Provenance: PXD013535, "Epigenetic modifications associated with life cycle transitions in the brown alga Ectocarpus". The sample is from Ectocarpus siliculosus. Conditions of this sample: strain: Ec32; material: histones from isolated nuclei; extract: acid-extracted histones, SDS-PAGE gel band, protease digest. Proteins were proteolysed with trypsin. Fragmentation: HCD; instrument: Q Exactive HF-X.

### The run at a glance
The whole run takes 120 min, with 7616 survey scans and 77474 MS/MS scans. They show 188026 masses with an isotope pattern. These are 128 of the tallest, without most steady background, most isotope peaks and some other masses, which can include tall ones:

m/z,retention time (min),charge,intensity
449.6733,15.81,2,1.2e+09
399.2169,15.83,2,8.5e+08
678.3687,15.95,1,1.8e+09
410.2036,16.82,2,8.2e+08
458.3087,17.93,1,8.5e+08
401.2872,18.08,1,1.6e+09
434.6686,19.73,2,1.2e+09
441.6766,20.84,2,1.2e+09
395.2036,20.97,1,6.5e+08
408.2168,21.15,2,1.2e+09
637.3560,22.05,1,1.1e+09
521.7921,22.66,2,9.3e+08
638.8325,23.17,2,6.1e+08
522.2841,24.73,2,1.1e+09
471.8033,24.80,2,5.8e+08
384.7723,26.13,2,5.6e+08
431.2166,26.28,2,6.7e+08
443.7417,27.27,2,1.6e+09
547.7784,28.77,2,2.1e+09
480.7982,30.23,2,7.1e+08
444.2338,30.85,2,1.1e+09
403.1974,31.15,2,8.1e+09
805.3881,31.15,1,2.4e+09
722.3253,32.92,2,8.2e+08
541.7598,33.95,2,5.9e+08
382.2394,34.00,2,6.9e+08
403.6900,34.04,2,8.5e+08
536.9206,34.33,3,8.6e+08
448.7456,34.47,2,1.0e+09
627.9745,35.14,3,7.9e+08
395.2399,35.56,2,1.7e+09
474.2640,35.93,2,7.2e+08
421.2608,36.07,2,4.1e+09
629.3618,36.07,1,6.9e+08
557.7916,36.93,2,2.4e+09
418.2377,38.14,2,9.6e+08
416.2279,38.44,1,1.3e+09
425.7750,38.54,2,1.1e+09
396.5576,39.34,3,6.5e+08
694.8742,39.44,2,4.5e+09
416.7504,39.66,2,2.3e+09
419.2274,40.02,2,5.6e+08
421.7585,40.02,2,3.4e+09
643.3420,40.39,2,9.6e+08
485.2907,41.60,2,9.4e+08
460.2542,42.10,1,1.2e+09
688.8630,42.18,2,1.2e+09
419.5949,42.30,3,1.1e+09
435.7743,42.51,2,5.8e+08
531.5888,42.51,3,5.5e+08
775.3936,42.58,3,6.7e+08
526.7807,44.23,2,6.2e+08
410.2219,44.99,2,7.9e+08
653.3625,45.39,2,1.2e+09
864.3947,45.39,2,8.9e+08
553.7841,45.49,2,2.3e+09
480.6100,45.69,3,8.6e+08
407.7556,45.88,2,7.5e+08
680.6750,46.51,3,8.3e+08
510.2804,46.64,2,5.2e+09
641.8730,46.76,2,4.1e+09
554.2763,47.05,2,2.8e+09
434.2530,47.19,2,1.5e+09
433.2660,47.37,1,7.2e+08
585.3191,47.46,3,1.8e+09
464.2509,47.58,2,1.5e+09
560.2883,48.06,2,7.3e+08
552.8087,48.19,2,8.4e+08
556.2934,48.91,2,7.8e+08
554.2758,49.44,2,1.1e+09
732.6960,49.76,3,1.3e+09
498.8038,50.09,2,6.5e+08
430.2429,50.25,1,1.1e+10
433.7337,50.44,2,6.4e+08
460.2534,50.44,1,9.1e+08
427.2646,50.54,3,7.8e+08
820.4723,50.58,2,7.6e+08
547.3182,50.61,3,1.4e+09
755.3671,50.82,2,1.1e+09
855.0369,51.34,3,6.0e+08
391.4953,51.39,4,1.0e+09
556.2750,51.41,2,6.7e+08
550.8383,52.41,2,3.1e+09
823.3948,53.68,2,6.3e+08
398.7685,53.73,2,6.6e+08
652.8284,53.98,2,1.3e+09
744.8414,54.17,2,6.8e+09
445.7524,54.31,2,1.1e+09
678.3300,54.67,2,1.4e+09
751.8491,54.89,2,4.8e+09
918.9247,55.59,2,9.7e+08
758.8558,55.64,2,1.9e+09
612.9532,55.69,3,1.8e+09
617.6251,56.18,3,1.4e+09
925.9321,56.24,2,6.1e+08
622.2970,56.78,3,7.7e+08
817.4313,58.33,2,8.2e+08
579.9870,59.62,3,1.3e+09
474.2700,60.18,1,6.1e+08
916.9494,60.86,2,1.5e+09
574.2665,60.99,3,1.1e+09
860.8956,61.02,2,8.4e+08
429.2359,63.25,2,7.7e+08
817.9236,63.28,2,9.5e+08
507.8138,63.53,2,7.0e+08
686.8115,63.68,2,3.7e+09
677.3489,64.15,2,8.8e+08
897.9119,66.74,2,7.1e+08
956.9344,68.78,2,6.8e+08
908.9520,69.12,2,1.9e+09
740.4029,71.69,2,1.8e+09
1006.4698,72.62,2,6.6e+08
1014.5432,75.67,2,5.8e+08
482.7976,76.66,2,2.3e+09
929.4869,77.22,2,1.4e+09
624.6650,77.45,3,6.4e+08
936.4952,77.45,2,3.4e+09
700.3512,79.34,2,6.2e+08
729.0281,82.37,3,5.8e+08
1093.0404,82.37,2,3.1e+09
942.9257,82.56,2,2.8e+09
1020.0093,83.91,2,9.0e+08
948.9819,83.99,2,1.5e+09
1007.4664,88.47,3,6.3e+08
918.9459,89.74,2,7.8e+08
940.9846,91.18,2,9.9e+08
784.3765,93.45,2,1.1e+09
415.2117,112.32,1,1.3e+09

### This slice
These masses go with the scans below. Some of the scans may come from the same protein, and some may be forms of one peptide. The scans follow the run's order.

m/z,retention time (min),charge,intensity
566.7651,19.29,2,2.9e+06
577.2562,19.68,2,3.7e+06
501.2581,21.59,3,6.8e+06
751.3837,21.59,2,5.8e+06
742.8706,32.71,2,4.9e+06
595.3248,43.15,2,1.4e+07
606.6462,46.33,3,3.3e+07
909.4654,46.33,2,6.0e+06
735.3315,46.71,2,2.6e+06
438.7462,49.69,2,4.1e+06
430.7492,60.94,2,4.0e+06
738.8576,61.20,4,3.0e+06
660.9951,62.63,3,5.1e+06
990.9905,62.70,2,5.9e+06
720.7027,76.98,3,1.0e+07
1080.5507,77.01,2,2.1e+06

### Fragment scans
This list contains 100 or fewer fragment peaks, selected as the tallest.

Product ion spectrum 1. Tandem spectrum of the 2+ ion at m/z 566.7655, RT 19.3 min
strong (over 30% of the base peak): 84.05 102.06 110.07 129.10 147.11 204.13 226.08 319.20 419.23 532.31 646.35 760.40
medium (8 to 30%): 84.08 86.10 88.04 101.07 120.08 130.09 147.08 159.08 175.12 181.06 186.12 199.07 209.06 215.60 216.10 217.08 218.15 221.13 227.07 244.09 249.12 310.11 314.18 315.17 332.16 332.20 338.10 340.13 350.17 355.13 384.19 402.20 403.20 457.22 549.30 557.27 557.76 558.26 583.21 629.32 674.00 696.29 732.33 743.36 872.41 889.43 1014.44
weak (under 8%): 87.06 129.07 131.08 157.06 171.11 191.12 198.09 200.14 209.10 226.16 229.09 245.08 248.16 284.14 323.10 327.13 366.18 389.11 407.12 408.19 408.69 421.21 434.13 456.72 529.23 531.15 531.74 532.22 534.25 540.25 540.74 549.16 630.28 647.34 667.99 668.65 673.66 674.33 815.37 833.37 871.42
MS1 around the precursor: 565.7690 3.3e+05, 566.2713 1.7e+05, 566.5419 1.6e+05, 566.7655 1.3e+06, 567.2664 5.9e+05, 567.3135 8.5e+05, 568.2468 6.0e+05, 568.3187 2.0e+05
Fragment matches:
imm E-H2O: 84.05
imm K-NH3: 84.08
imm L/I: 86.10
imm N: 87.06
imm Q: 101.07
a1: 102.06
y1-H2O: 129.10
y1-NH3: 130.09
y1: 147.11
y2-H2O: 186.12
y2: 204.13
a2: 216.10
b2-H2O: 226.08
b2-NH3: 227.07
int NN: 229.09
b2: 244.09
y3-H2O: 314.18
y3-NH3: 315.17
y3: 332.20
b3-H2O: 355.13
y4-NH3: 402.20
y4: 419.23
y5: 532.31
parent-H2O 2+: 557.76
parent-NH3 2+: 558.26
b5-H2O: 583.21
y6-NH3: 629.32
y6: 646.35
b6-H2O: 696.29
y7: 760.40
y8-H2O: 871.42
y8-NH3: 872.41
y8: 889.43
Call: ENENNLSQGK
Estimated confidence: confident

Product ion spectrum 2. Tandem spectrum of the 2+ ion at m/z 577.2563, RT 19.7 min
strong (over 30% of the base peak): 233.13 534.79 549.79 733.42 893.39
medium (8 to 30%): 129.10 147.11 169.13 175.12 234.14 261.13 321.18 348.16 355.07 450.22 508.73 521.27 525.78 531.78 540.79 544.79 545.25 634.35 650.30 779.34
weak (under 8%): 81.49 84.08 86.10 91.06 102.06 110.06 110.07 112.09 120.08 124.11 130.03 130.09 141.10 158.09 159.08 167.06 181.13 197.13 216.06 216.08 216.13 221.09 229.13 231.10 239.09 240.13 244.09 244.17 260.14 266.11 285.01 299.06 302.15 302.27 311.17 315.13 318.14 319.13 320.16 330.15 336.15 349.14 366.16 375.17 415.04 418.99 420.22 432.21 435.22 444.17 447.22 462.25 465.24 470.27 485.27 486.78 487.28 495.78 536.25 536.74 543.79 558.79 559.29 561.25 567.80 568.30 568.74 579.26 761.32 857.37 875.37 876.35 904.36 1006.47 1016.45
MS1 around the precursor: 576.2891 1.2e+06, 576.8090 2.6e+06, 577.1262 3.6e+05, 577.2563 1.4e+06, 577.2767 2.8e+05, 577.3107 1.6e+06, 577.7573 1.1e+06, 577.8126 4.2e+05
Fragment matches:
imm K-NH3: 84.08
imm L/I: 86.10
imm E: 102.06
y1-H2O: 129.10
y1-NH3: 130.09
y1: 147.11
b2-CH4SO: 197.13
y2-H2O: 216.13
a2: 233.13
y2: 234.14
b2: 261.13
b3-CH4SO: 311.17
int NEA: 315.13
y3: 321.18
b3: 375.17
y4-H2O: 432.21
int NEAE: 444.17
y4: 450.22
parent-CH4SO 2+: 545.25
y5-H2O: 561.25
parent-NH3 2+: 568.74
y5: 579.26
y6: 650.30
y7: 779.34
y8-H2O: 875.37
y8-NH3: 876.35
y8: 893.39
y9: 1006.47
Call: M[+15.9949]INEAEESSK
Estimated confidence: confident

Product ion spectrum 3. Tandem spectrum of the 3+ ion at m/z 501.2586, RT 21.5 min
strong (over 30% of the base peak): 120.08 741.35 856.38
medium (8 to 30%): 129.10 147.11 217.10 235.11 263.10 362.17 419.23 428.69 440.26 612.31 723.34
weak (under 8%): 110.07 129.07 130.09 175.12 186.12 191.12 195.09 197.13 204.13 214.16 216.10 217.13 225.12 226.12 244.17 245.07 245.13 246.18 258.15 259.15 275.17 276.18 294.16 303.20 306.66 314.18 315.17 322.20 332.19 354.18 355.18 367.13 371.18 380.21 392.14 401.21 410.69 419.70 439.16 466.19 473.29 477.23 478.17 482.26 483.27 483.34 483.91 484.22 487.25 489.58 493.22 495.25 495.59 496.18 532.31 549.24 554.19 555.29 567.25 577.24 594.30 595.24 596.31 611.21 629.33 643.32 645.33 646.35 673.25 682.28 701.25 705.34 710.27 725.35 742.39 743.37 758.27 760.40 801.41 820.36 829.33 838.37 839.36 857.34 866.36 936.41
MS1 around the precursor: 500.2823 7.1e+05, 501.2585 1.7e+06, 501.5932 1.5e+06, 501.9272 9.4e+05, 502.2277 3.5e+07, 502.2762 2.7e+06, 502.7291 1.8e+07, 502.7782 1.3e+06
Against scan 1, the neutral mass is about 369.24 Da heavier. The peaks in common include scan 1's y1, y2, y3, y4, y5, y6 and y7.
Fragment matches:
y1-H2O: 129.10
y1-NH3: 130.09
y1: 147.11
y2-H2O: 186.12
y2: 204.13
a2: 214.16
b2-NH3: 225.12
y5-NH3 2+: 258.15
y3-H2O: 314.18
y3-NH3: 315.17
y3: 332.19
y4-H2O: 401.21
y4: 419.23
b4-NH3: 482.26
parent-H2O 3+: 495.25
parent-NH3 3+: 495.59
y5: 532.31
b5-NH3: 596.31
y6-NH3: 629.33
y6: 646.35
b6-NH3: 725.35
y7-H2O: 742.39
y7-NH3: 743.37
y7: 760.40
Call: QLKENENNLSQGK
Estimated confidence: probable
Further peaks fit a co-eluting peptide: FDEGDHGVK [z=2] - y2 246.18, b2 263.10, y3 303.20, b3 392.14, y4 440.26, y5 555.29, y6 612.31, b6 701.25, y7 741.35, b7 758.27, y8 856.38, b8 857.34

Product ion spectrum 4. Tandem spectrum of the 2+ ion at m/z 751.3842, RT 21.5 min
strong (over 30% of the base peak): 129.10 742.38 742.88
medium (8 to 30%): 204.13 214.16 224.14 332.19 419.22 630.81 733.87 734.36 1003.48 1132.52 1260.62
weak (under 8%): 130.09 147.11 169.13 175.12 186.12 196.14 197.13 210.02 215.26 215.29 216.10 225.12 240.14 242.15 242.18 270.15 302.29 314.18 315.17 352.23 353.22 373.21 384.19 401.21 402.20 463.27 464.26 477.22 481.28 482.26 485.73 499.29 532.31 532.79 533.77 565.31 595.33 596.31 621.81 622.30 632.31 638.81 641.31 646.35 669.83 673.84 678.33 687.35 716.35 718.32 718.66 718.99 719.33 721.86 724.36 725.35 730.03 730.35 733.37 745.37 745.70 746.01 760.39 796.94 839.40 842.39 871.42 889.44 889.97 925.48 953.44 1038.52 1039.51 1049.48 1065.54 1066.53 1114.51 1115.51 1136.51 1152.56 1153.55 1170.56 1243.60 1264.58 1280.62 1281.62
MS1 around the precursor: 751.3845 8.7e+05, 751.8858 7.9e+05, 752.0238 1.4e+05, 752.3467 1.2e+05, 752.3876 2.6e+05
Same neutral mass as scan 3, at another charge and at about the same time. Shared peaks include that scan's y1, y2, y3, y4, y5, y6 and y7.
Fragment matches:
y1-H2O: 129.10
y1-NH3: 130.09
y1: 147.11
y2-H2O: 186.12
y2: 204.13
a2: 214.16
int SQ: 216.10
b2-H2O: 224.14
b2-NH3: 225.12
b2: 242.15
y3-H2O: 314.18
y3-NH3: 315.17
y3: 332.19
b3-H2O: 352.23
b3-NH3: 353.22
y4-H2O: 401.21
y4-NH3: 402.20
y4: 419.22
b8-NH3 2+: 477.22
b4-H2O: 481.28
b4-NH3: 482.26
b8 2+: 485.73
b4: 499.29
y5: 532.31
b5-NH3: 596.31
y11-H2O 2+: 621.81
y11-NH3 2+: 622.30
y11 2+: 630.81
y6: 646.35
b12 2+: 678.33
y12 2+: 687.35
b6-H2O: 724.36
b6-NH3: 725.35
b6: 742.38
parent-NH3 2+: 742.88
y7: 760.39
b7-NH3: 839.40
y8-H2O: 871.42
y8: 889.44
b8-NH3: 953.44
y9: 1003.48
b9-H2O: 1065.54
y10-H2O: 1114.51
y10-H2O isotope: 1115.51
y10: 1132.52
b10-H2O: 1152.56
b10-NH3: 1153.55
y11-NH3: 1243.60
y11: 1260.62
b11-H2O: 1280.62
b11-NH3: 1281.62
Call: QLKENENNLSQGK
Estimated confidence: confident

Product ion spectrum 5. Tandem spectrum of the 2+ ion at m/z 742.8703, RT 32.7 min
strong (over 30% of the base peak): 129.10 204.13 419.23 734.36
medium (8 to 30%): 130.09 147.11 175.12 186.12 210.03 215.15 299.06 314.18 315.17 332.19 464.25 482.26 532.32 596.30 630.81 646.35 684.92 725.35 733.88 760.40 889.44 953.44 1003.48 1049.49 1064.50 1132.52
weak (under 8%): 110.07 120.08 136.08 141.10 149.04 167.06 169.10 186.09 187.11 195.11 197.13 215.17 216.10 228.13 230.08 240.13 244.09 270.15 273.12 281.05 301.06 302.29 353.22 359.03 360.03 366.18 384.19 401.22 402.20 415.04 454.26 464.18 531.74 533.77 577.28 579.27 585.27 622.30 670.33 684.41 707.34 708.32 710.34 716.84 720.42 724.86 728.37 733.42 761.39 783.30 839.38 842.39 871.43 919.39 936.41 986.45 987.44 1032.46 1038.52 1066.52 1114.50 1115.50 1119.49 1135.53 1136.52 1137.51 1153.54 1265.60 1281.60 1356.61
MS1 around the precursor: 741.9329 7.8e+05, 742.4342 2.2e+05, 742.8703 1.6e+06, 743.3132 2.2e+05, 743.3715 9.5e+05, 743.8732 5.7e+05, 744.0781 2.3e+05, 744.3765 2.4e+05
Compared with scan 4, the neutral mass is about 17.03 Da lighter. The peaks in common include that scan's y4, y5, y6, y7, y8, y9, y10 and y11 2+. Moved by the same mass: scan 4's b4 to 482.26, b6 to 725.35.
Fragment matches:
y1-H2O: 129.10
y1-NH3: 130.09
y1: 147.11
int QG: 186.09
y2-H2O: 186.12
y2-NH3: 187.11
a2: 197.13
y2: 204.13
int SQ: 216.10
int NL: 228.13
int EN: 244.09
int SQG: 273.12
y3-H2O: 314.18
y3-NH3: 315.17
y3: 332.19
b3: 353.22
y4-H2O: 401.22
y4-NH3: 402.20
y4: 419.23
a4: 454.26
b4-H2O: 464.25
b4: 482.26
y5: 532.32
b9 2+: 533.77
b10 2+: 577.28
b5-NH3: 579.27
b5: 596.30
y11-NH3 2+: 622.30
y11 2+: 630.81
y6: 646.35
b6-H2O: 707.34
b6-NH3: 708.32
b6: 725.35
parent-NH3 2+: 734.36
y7: 760.40
b7: 839.38
y8-H2O: 871.43
y8: 889.44
b8-NH3: 936.41
b8: 953.44
y9-NH3: 986.45
y9: 1003.48
a9: 1038.52
b9-NH3: 1049.49
b9: 1066.52
y10-H2O: 1114.50
y10-NH3: 1115.50
y10: 1132.52
b10-H2O: 1135.53
b10-NH3: 1136.52
b10: 1153.54
b11: 1281.60
Call: [-17.0265]-QLKENENNLSQGK
Estimated confidence: confident

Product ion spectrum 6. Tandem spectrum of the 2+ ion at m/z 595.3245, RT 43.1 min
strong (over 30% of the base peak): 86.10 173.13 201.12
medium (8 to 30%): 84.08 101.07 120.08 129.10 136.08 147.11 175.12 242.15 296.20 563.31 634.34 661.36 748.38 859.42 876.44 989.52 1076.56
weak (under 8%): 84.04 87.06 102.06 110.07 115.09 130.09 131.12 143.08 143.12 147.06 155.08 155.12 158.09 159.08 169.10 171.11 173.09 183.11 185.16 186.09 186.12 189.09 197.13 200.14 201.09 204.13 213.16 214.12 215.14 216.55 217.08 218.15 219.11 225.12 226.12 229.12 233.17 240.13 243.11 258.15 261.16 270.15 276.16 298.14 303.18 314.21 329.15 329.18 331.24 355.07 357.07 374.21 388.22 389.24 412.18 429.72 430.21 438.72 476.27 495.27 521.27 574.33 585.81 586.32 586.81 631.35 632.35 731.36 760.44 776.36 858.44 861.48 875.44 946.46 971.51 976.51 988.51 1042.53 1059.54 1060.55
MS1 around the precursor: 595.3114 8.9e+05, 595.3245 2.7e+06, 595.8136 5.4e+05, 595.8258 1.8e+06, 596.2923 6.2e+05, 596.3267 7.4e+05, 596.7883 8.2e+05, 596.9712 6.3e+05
Fragment matches:
imm E-H2O: 84.04
imm K-NH3: 84.08
imm L/I: 86.10
imm N: 87.06
imm Q: 101.07
imm E: 102.06
y1-H2O: 129.10
y1-NH3: 130.09
y1: 147.11
int NA-CO: 158.09
int AS: 159.08
a2: 173.13
b2-H2O: 183.11
int NA: 186.09
b2: 201.12
int IQ: 242.15
int QN: 243.11
y2-H2O: 258.15
y2: 276.16
b3-H2O: 296.20
b3: 314.21
int SIQ: 329.18
y3: 389.24
y8-H2O 2+: 429.72
y8-NH3 2+: 430.21
y8 2+: 438.72
y4: 476.27
y9 2+: 495.27
y5: 563.31
parent-H2O 2+: 586.32
parent-NH3 2+: 586.81
y6: 634.34
y7-NH3: 731.36
y7: 748.38
y8-H2O: 858.44
y8-NH3: 859.42
y8: 876.44
y9-H2O: 971.51
y9: 989.52
y10-NH3: 1059.54
y10: 1076.56
Call: ISIQNASSLEK
Estimated confidence: confident
Further peaks fit a co-eluting peptide: GGVDTVSSLAQR [z=2] - y1 175.12, b3 214.12, y2 303.18, y3 374.21, y5 574.33, y6 661.36, y7 760.44, y8 861.48, y9 976.51

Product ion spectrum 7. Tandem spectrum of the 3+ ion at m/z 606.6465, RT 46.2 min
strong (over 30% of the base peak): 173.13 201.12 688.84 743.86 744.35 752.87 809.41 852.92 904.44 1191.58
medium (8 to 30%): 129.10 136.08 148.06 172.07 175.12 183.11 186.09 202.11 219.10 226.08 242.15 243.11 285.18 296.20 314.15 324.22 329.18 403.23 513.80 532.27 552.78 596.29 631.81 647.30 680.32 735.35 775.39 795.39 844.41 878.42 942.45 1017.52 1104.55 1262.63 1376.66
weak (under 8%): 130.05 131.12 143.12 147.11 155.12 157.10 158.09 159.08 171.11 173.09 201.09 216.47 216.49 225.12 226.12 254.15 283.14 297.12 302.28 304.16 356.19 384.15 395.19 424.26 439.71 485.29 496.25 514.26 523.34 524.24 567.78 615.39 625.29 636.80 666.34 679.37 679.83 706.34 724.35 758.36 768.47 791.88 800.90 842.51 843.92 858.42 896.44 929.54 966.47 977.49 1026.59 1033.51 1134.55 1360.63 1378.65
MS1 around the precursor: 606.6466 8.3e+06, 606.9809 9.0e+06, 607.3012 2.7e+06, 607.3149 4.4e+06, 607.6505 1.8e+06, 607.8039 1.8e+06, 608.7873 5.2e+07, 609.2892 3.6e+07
Compared with scan 6, the neutral mass is about 628.28 Da heavier. Recurring here: that scan's b2. Shifted by that mass: scan 6's y1 to 775.39 (y6 here), y2 to 904.44 (y7 here), y3 to 1017.52 (y8 here), y4 to 1104.55 (y9 here), y5 to 1191.58 (y10 here).
Fragment matches:
y1-NH3: 158.09
int AS: 159.08
a2: 173.13
y1: 175.12
b2-H2O: 183.11
int NA: 186.09
b2: 201.12
int IQ: 242.15
int QN: 243.11
b3-H2O: 296.20
y2: 304.16
int QNA: 314.15
int SIQ: 329.18
int IQN: 356.19
y3: 403.23
y4-H2O: 514.26
y4: 532.27
y9 2+: 552.78
y10 2+: 596.29
y11 2+: 631.81
y5: 647.30
y12-H2O 2+: 679.83
y12-NH3 2+: 680.32
y12 2+: 688.84
y13-H2O 2+: 743.86
y13-NH3 2+: 744.35
y13 2+: 752.87
y6-NH3: 758.36
y6: 775.39
y14-NH3 2+: 800.90
y14 2+: 809.41
y15-H2O 2+: 843.92
y15-NH3 2+: 844.41
y15 2+: 852.92
y7: 904.44
y8: 1017.52
y9: 1104.55
y10: 1191.58
y11: 1262.63
y12: 1376.66
Call: ISIQNASSLEKDEVER
Estimated confidence: confident
Further peaks fit a co-eluting peptide: VTAPPAEETVAE [z=2] - y1 148.06, y2 219.10, b7 666.34, b8 795.39, b9 896.44, y9 942.45

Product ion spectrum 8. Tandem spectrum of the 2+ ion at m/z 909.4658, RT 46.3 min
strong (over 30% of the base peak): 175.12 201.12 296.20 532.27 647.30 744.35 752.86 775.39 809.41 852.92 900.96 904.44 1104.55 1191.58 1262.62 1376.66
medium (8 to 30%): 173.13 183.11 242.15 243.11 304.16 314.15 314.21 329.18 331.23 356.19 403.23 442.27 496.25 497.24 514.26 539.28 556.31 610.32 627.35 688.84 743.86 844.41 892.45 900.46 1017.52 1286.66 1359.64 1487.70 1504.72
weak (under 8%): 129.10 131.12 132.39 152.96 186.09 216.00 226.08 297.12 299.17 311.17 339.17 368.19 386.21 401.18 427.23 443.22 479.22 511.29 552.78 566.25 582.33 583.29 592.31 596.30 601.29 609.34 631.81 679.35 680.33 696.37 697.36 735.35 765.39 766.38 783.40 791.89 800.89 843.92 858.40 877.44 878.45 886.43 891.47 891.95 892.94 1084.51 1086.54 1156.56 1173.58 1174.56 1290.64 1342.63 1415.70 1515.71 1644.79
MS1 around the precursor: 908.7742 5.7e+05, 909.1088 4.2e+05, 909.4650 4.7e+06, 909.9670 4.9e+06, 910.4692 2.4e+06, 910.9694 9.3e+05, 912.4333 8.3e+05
Same neutral mass as scan 7, in a different charge state and at about the same time. Recurring here: that scan's y10 2+, y11, y11 2+, y12, y12 2+, y13 2+, y14 2+ and y15 2+.
Fragment matches:
a2: 173.13
y1: 175.12
b2-H2O: 183.11
int NA: 186.09
b2: 201.12
int IQ: 242.15
int QN: 243.11
b3-H2O: 296.20
y2: 304.16
int SIQ-H2O: 311.17
int QNA: 314.15
b3: 314.21
int SIQ: 329.18
int IQN: 356.19
y3-NH3: 386.21
int QNAS: 401.18
y3: 403.23
int IQNA: 427.23
b4: 442.27
y4-H2O: 514.26
y4: 532.27
b5-NH3: 539.28
y9 2+: 552.78
b5: 556.31
y10 2+: 596.30
b6-H2O: 609.34
b6-NH3: 610.32
b6: 627.35
y11 2+: 631.81
y5: 647.30
y12 2+: 688.84
b7-H2O: 696.37
y13-H2O 2+: 743.86
y13-NH3 2+: 744.35
y13 2+: 752.86
y6: 775.39
b8-H2O: 783.40
y14-NH3 2+: 800.89
y14 2+: 809.41
y15-H2O 2+: 843.92
y15-NH3 2+: 844.41
y15 2+: 852.92
y7-H2O: 886.43
parent-H2O 2+: 900.46
parent-NH3 2+: 900.96
y7: 904.44
y8: 1017.52
y9-H2O: 1086.54
y9: 1104.55
y10-H2O: 1173.58
y10-NH3: 1174.56
y10: 1191.58
y11: 1262.62
b12: 1286.66
y12-NH3: 1359.64
y12: 1376.66
b13: 1415.70
y13-NH3: 1487.70
y13: 1504.72
Call: ISIQNASSLEKDEVER
Estimated confidence: confident

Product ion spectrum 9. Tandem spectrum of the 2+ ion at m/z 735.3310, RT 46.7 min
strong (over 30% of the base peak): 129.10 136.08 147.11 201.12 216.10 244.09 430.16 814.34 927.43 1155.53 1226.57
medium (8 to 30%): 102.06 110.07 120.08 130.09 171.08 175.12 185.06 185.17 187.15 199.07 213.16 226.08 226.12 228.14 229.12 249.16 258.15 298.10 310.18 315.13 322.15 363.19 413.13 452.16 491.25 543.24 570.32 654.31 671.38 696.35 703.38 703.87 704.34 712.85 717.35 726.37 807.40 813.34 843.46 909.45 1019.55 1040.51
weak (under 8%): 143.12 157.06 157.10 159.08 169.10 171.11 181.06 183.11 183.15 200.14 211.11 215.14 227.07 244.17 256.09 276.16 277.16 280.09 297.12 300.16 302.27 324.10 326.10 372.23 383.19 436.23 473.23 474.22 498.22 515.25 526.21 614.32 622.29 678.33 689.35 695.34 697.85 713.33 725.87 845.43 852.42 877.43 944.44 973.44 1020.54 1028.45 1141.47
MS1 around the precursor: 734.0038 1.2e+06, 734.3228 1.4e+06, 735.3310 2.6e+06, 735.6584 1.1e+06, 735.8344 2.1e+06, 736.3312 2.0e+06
Fragment matches:
imm E: 102.06
y1-H2O: 129.10
y1-NH3: 130.09
imm Y: 136.08
y1: 147.11
int DL-CO: 201.12
a2: 216.10
b2-H2O: 226.08
b2-NH3: 227.07
int DL: 229.12
b2: 244.09
y2-H2O: 258.15
y2: 276.16
b3-H2O: 297.12
b3-NH3: 298.10
int ADL: 300.16
b3: 315.13
int C[+57.0215]Y: 324.10
y3: 363.19
b4-NH3: 413.13
b4: 430.16
int C[+57.0215]YQ: 452.16
y4-H2O: 473.23
y4-NH3: 474.22
y4: 491.25
a5: 515.25
b5-NH3: 526.21
b5: 543.24
y5: 654.31
y6: 814.34
y7: 927.43
y8: 1040.51
y9: 1155.53
y10: 1226.57
Call: NEADLIC[+57.0215]YQSEK
Estimated confidence: confident

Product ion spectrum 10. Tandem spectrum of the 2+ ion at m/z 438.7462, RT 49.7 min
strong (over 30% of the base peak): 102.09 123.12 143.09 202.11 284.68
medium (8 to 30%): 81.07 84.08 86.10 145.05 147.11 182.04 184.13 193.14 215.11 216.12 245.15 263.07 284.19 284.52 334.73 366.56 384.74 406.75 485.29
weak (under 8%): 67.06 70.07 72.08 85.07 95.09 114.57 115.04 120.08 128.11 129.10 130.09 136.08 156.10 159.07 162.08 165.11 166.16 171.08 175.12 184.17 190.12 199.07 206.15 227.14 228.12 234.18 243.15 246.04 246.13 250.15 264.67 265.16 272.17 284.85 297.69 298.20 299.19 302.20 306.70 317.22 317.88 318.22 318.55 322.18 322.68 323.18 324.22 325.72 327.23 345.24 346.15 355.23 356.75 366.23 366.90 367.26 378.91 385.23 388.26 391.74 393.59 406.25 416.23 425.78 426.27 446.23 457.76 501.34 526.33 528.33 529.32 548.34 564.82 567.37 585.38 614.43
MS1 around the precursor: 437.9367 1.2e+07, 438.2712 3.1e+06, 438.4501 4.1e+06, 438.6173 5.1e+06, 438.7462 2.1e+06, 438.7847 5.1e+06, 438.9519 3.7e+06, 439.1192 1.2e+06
Fragment matches:
imm K-NH3: 84.08
imm L/I: 86.10
y1-H2O: 129.10
y1-NH3: 130.09
y1: 147.11
b2-CH4SO: 199.07
b2: 263.07
y3: 317.22
y4: 388.26
parent-CH4SO 2+: 406.75
y5: 501.34
y6: 614.43
Call: DM[+15.9949]LIAGIK
Estimated confidence: probable

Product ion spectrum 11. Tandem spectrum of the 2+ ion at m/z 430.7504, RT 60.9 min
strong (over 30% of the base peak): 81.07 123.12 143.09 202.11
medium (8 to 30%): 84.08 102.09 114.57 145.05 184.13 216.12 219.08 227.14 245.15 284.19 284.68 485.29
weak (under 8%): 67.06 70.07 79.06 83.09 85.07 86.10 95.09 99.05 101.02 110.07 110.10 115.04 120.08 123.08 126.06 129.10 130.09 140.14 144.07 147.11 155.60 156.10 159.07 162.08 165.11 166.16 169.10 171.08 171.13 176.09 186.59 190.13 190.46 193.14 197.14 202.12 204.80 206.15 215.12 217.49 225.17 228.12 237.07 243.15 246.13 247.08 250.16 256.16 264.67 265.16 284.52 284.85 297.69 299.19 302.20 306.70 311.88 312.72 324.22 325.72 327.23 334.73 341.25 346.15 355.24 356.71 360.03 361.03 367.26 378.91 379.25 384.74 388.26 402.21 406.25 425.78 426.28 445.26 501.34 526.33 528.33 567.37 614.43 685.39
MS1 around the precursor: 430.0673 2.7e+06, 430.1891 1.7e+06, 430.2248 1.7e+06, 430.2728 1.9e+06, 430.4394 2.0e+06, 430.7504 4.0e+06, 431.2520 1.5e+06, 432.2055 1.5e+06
Against scan 10, this peptide measures about 15.99 Da lighter. The peaks in common include that scan's y1, y4, y5 and y6. Moved by the same mass: scan 10's b2 to 247.08.
Fragment matches:
imm K-NH3: 84.08
imm L/I: 86.10
y1-H2O: 129.10
y1-NH3: 130.09
y1: 147.11
a2: 219.08
b2: 247.08
y4: 388.26
y5: 501.34
y6: 614.43
Call: DMLIAGIK
Estimated confidence: probable

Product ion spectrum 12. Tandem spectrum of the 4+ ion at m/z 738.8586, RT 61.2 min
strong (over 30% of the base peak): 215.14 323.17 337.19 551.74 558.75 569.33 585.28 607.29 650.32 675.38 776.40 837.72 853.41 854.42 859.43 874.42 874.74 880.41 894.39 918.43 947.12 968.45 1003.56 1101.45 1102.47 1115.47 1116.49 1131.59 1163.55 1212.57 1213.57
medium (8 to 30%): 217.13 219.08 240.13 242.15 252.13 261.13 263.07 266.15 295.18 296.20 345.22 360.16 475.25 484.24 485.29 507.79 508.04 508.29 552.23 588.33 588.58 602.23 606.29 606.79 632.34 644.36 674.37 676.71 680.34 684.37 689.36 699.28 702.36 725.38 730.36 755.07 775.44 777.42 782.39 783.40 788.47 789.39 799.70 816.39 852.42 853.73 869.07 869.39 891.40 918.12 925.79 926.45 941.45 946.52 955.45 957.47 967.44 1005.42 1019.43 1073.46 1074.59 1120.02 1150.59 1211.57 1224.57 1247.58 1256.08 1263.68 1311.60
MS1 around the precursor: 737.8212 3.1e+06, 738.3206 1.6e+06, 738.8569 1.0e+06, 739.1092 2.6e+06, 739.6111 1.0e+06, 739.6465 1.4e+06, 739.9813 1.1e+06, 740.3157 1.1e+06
Against scan 7, the neutral mass is about 1134.49 Da heavier. Moved by the same mass, divided by the ion's charge: that scan's y9 2+ to 1120.02 (y19 2+ here), y10 2+ to 1163.55 (y20 2+ here), y12 2+ to 1256.08 (y22 2+ here).
Fragment matches:
b3-H2O: 296.20
b8-H2O: 783.40
y21 3+: 799.70
y22 3+: 837.72
y23 3+: 880.41
y15 2+: 891.40
y25 3+: 947.12
y16 2+: 955.45
y19 2+: 1120.02
y20 2+: 1163.55
y22-NH3 2+: 1247.58
y22 2+: 1256.08
y23-NH3 2+: 1311.60
Call: ISIQNASSLEKDEVERM[+15.9949]INEAEESSK
Estimated confidence: likely
Further peaks fit a co-eluting peptide: DM[+15.9949]PFDATGYDGIR [z=2] - b2 263.07, y3 345.22, y6 680.34, y8 852.42, y9 967.44, y11 1211.57

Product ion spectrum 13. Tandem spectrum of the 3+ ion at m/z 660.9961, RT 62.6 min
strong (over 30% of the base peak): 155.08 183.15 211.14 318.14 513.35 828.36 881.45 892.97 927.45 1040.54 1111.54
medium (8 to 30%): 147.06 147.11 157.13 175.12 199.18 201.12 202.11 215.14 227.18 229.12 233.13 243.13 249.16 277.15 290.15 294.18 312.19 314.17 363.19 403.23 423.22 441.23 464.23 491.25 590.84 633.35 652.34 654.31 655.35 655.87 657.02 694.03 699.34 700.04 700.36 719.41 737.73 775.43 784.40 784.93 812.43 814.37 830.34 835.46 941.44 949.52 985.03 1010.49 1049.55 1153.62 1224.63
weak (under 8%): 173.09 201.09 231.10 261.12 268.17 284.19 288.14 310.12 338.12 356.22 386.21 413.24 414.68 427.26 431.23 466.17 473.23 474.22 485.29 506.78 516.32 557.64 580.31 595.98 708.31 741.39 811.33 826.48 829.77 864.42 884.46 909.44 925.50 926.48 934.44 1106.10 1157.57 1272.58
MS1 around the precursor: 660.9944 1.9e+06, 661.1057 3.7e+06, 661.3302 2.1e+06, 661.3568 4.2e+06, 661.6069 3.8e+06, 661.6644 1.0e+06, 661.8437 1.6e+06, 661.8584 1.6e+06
Compared with scan 9, the neutral mass is about 511.32 Da heavier. Recurring here: scan 9's y1, y3, y4 and y5.
Fragment matches:
y1: 147.11
y3-H2O 2+: 173.09
a2: 201.12
b2: 229.12
y3: 363.19
int ADLI: 413.24
y6 2+: 414.68
b8 2+: 464.23
int C[+71.0371]YQ: 466.17
y4-H2O: 473.23
y4-NH3: 474.22
y4: 491.25
y5: 654.31
b6: 741.39
y6-NH3: 811.33
b7: 812.43
y6: 828.36
b8-H2O: 909.44
b8: 927.45
y15 2+: 934.44
y7: 941.44
b9: 1040.54
b10: 1153.62
Call: IDLRNEADLIC[+71.0371]YQSEK
Estimated confidence: probable

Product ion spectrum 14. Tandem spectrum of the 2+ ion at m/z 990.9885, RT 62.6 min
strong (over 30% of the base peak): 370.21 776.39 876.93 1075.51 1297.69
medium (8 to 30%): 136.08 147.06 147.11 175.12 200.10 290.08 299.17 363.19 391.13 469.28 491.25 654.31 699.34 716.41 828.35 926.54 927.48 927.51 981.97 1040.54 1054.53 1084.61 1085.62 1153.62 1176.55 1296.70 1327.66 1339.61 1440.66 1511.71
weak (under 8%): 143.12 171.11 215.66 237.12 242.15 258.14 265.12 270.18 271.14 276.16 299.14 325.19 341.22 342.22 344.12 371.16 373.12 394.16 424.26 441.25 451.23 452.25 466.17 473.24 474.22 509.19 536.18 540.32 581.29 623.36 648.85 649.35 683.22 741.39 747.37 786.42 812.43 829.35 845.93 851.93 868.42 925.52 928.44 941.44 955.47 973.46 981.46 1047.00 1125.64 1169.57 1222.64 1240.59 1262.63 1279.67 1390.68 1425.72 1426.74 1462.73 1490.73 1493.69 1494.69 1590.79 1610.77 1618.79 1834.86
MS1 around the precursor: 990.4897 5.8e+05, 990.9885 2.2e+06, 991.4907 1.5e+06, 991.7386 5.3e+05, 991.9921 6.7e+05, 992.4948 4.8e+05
Same neutral mass as scan 13, at another charge and at about the same time. Recurring here: that scan's b9, b10, y1, y3, y4, y5, y6 and y7.
Fragment matches:
imm Y: 136.08
y1: 147.11
y2-H2O: 258.14
y2: 276.16
y3: 363.19
int C[+71.0371]YQ: 466.17
y4-H2O: 473.24
y4-NH3: 474.22
y4: 491.25
y5: 654.31
b6: 741.39
b7: 812.43
y6: 828.35
y14-NH3 2+: 868.42
y14 2+: 876.93
y7: 941.44
b9: 1040.54
b10: 1153.62
y10: 1240.59
b11: 1327.66
b12: 1490.73
a13: 1590.79
b13: 1618.79
b15: 1834.86
Call: IDLRNEADLIC[+71.0371]YQSEK
Estimated confidence: probable

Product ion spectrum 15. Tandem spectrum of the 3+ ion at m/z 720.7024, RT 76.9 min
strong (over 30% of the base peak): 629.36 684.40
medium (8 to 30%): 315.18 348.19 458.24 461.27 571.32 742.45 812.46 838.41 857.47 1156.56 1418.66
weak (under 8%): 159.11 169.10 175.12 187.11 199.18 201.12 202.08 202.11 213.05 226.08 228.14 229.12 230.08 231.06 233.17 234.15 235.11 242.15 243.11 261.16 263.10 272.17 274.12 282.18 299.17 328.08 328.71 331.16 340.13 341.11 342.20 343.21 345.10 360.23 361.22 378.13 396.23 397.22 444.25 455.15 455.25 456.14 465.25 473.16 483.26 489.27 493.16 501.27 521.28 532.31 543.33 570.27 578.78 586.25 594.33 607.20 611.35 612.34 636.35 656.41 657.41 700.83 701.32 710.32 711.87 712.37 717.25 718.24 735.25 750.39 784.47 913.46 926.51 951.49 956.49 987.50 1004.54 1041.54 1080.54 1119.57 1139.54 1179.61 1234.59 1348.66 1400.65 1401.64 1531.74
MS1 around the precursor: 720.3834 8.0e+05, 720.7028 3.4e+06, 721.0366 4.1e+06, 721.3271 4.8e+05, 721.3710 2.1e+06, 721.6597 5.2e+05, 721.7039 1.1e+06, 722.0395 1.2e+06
Fragment matches:
a2: 159.11
b2-H2O: 169.10
b2: 187.11
int DI-CO: 201.12
int NS: 202.08
int LN: 228.14
int DI: 229.12
int ND: 230.08
int DD: 231.06
y2: 234.15
int DF-CO: 235.11
int LQ: 242.15
int QN: 243.11
int DF: 263.10
int IPA: 282.18
int ALN: 299.17
y6 2+: 315.18
y3-NH3: 331.16
int DIL: 342.20
b3: 343.21
int NDD: 345.10
y3: 348.19
int DDF: 378.13
int PALN: 396.23
y4-NH3: 444.25
b8-NH3 2+: 455.25
b4: 458.24
y4: 461.27
int PALNS: 483.26
int DDFD: 493.16
y5: 532.31
a5: 543.33
b10-NH3 2+: 570.27
b5: 571.32
b10 2+: 578.78
y6-H2O: 611.35
y6-NH3: 612.34
y6: 629.36
a6: 656.41
b6: 684.40
b12-H2O 2+: 700.83
b12-NH3 2+: 701.32
y7: 742.45
a7: 784.47
b7: 812.46
y8: 857.47
b8: 926.51
y17 2+: 987.50
y9: 1004.54
b9: 1041.54
y10: 1119.57
b10-NH3: 1139.54
b10: 1156.56
y11: 1234.59
b12-H2O: 1400.65
b12-NH3: 1401.64
b12: 1418.66
b13: 1531.74
Call: SVRDILQNDDFDIPALNSK
Estimated confidence: confident

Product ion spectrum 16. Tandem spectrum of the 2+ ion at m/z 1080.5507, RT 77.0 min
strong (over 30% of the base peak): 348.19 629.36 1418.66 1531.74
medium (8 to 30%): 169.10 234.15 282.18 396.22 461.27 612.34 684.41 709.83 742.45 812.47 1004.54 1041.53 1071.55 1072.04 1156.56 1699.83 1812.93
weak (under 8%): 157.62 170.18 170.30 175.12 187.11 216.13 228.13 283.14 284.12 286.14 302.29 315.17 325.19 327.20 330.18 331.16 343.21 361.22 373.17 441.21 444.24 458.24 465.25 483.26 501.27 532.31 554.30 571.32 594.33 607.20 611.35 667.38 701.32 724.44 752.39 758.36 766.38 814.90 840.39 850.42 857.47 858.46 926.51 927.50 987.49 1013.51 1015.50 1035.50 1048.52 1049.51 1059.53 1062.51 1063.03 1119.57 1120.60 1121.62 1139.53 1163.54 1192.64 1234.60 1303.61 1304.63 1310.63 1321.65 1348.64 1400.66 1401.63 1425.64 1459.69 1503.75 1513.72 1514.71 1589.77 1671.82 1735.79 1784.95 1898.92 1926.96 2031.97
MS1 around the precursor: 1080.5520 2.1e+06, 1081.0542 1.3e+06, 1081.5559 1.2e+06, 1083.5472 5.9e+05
Same neutral mass as scan 15, in a different charge state and at about the same time. Recurring here: that scan's y5, y6, y7, y8, y9, y10, y11 and y17 2+.
Fragment matches:
b2-H2O: 169.10
b2: 187.11
y2-H2O: 216.13
int LN: 228.13
y2: 234.15
int IPA: 282.18
int LNS: 315.17
y3-H2O: 330.18
y3-NH3: 331.16
b3: 343.21
y3: 348.19
int PALN: 396.22
b4-NH3: 441.21
y4-NH3: 444.24
b4: 458.24
y4: 461.27
int PALNS: 483.26
y5: 532.31
b5-NH3: 554.30
b5: 571.32
y6-H2O: 611.35
y6-NH3: 612.34
y6: 629.36
b6-NH3: 667.38
b6: 684.41
b12-NH3 2+: 701.32
b12 2+: 709.83
y7-H2O: 724.44
y7: 742.45
b13 2+: 766.38
b7: 812.47
b14 2+: 814.90
b15 2+: 850.42
y8: 857.47
b8: 926.51
y17 2+: 987.49
y9: 1004.54
b9: 1041.53
parent-H2O 2+: 1071.55
parent-NH3 2+: 1072.04
y10: 1119.57
b10-NH3: 1139.53
b10: 1156.56
y11: 1234.60
y12: 1348.64
b12-NH3: 1401.63
b12: 1418.66
y13-NH3: 1459.69
a13: 1503.75
b13-H2O: 1513.72
b13-NH3: 1514.71
b13: 1531.74
y14: 1589.77
b15: 1699.83
b16: 1812.93
b17: 1926.96
Call: SVRDILQNDDFDIPALNSK
Estimated confidence: confident

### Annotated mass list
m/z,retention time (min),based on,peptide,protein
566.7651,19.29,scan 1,ENENNLSQGK,dnaK
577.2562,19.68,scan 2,M[+15.9949]INEAEESSK,dnaK
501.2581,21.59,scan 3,QLKENENNLSQGK,dnaK
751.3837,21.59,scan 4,QLKENENNLSQGK,dnaK
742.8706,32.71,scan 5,[-17.0265]-QLKENENNLSQGK,dnaK
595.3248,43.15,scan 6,ISIQNASSLEK,dnaK
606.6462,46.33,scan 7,ISIQNASSLEKDEVER,dnaK
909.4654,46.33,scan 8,ISIQNASSLEKDEVER,dnaK
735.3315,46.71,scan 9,NEADLIC[+57.0215]YQSEK,dnaK
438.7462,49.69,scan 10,DM[+15.9949]LIAGIK,dnaK
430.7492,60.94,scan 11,DMLIAGIK,dnaK
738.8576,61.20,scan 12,ISIQNASSLEKDEVERM[+15.9949]INEAEESSK (uncertain),"dnaK, if the peptide is right"
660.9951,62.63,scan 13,IDLRNEADLIC[+71.0371]YQSEK,dnaK
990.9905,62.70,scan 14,IDLRNEADLIC[+71.0371]YQSEK,dnaK
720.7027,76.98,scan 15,SVRDILQNDDFDIPALNSK,dnaK
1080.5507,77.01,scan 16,SVRDILQNDDFDIPALNSK,dnaK

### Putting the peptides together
- Scans 1, 2, 3, 4, 5, 6, 7, 8, 9, 10, 11, 13, 14, 15 and 16: 9 peptides of Chaperone protein DnaK (dnaK, D1J774). These scans cover residues 498-523, 532-560 and 562-588 of its 631 residues. Scan 12 may belong here too.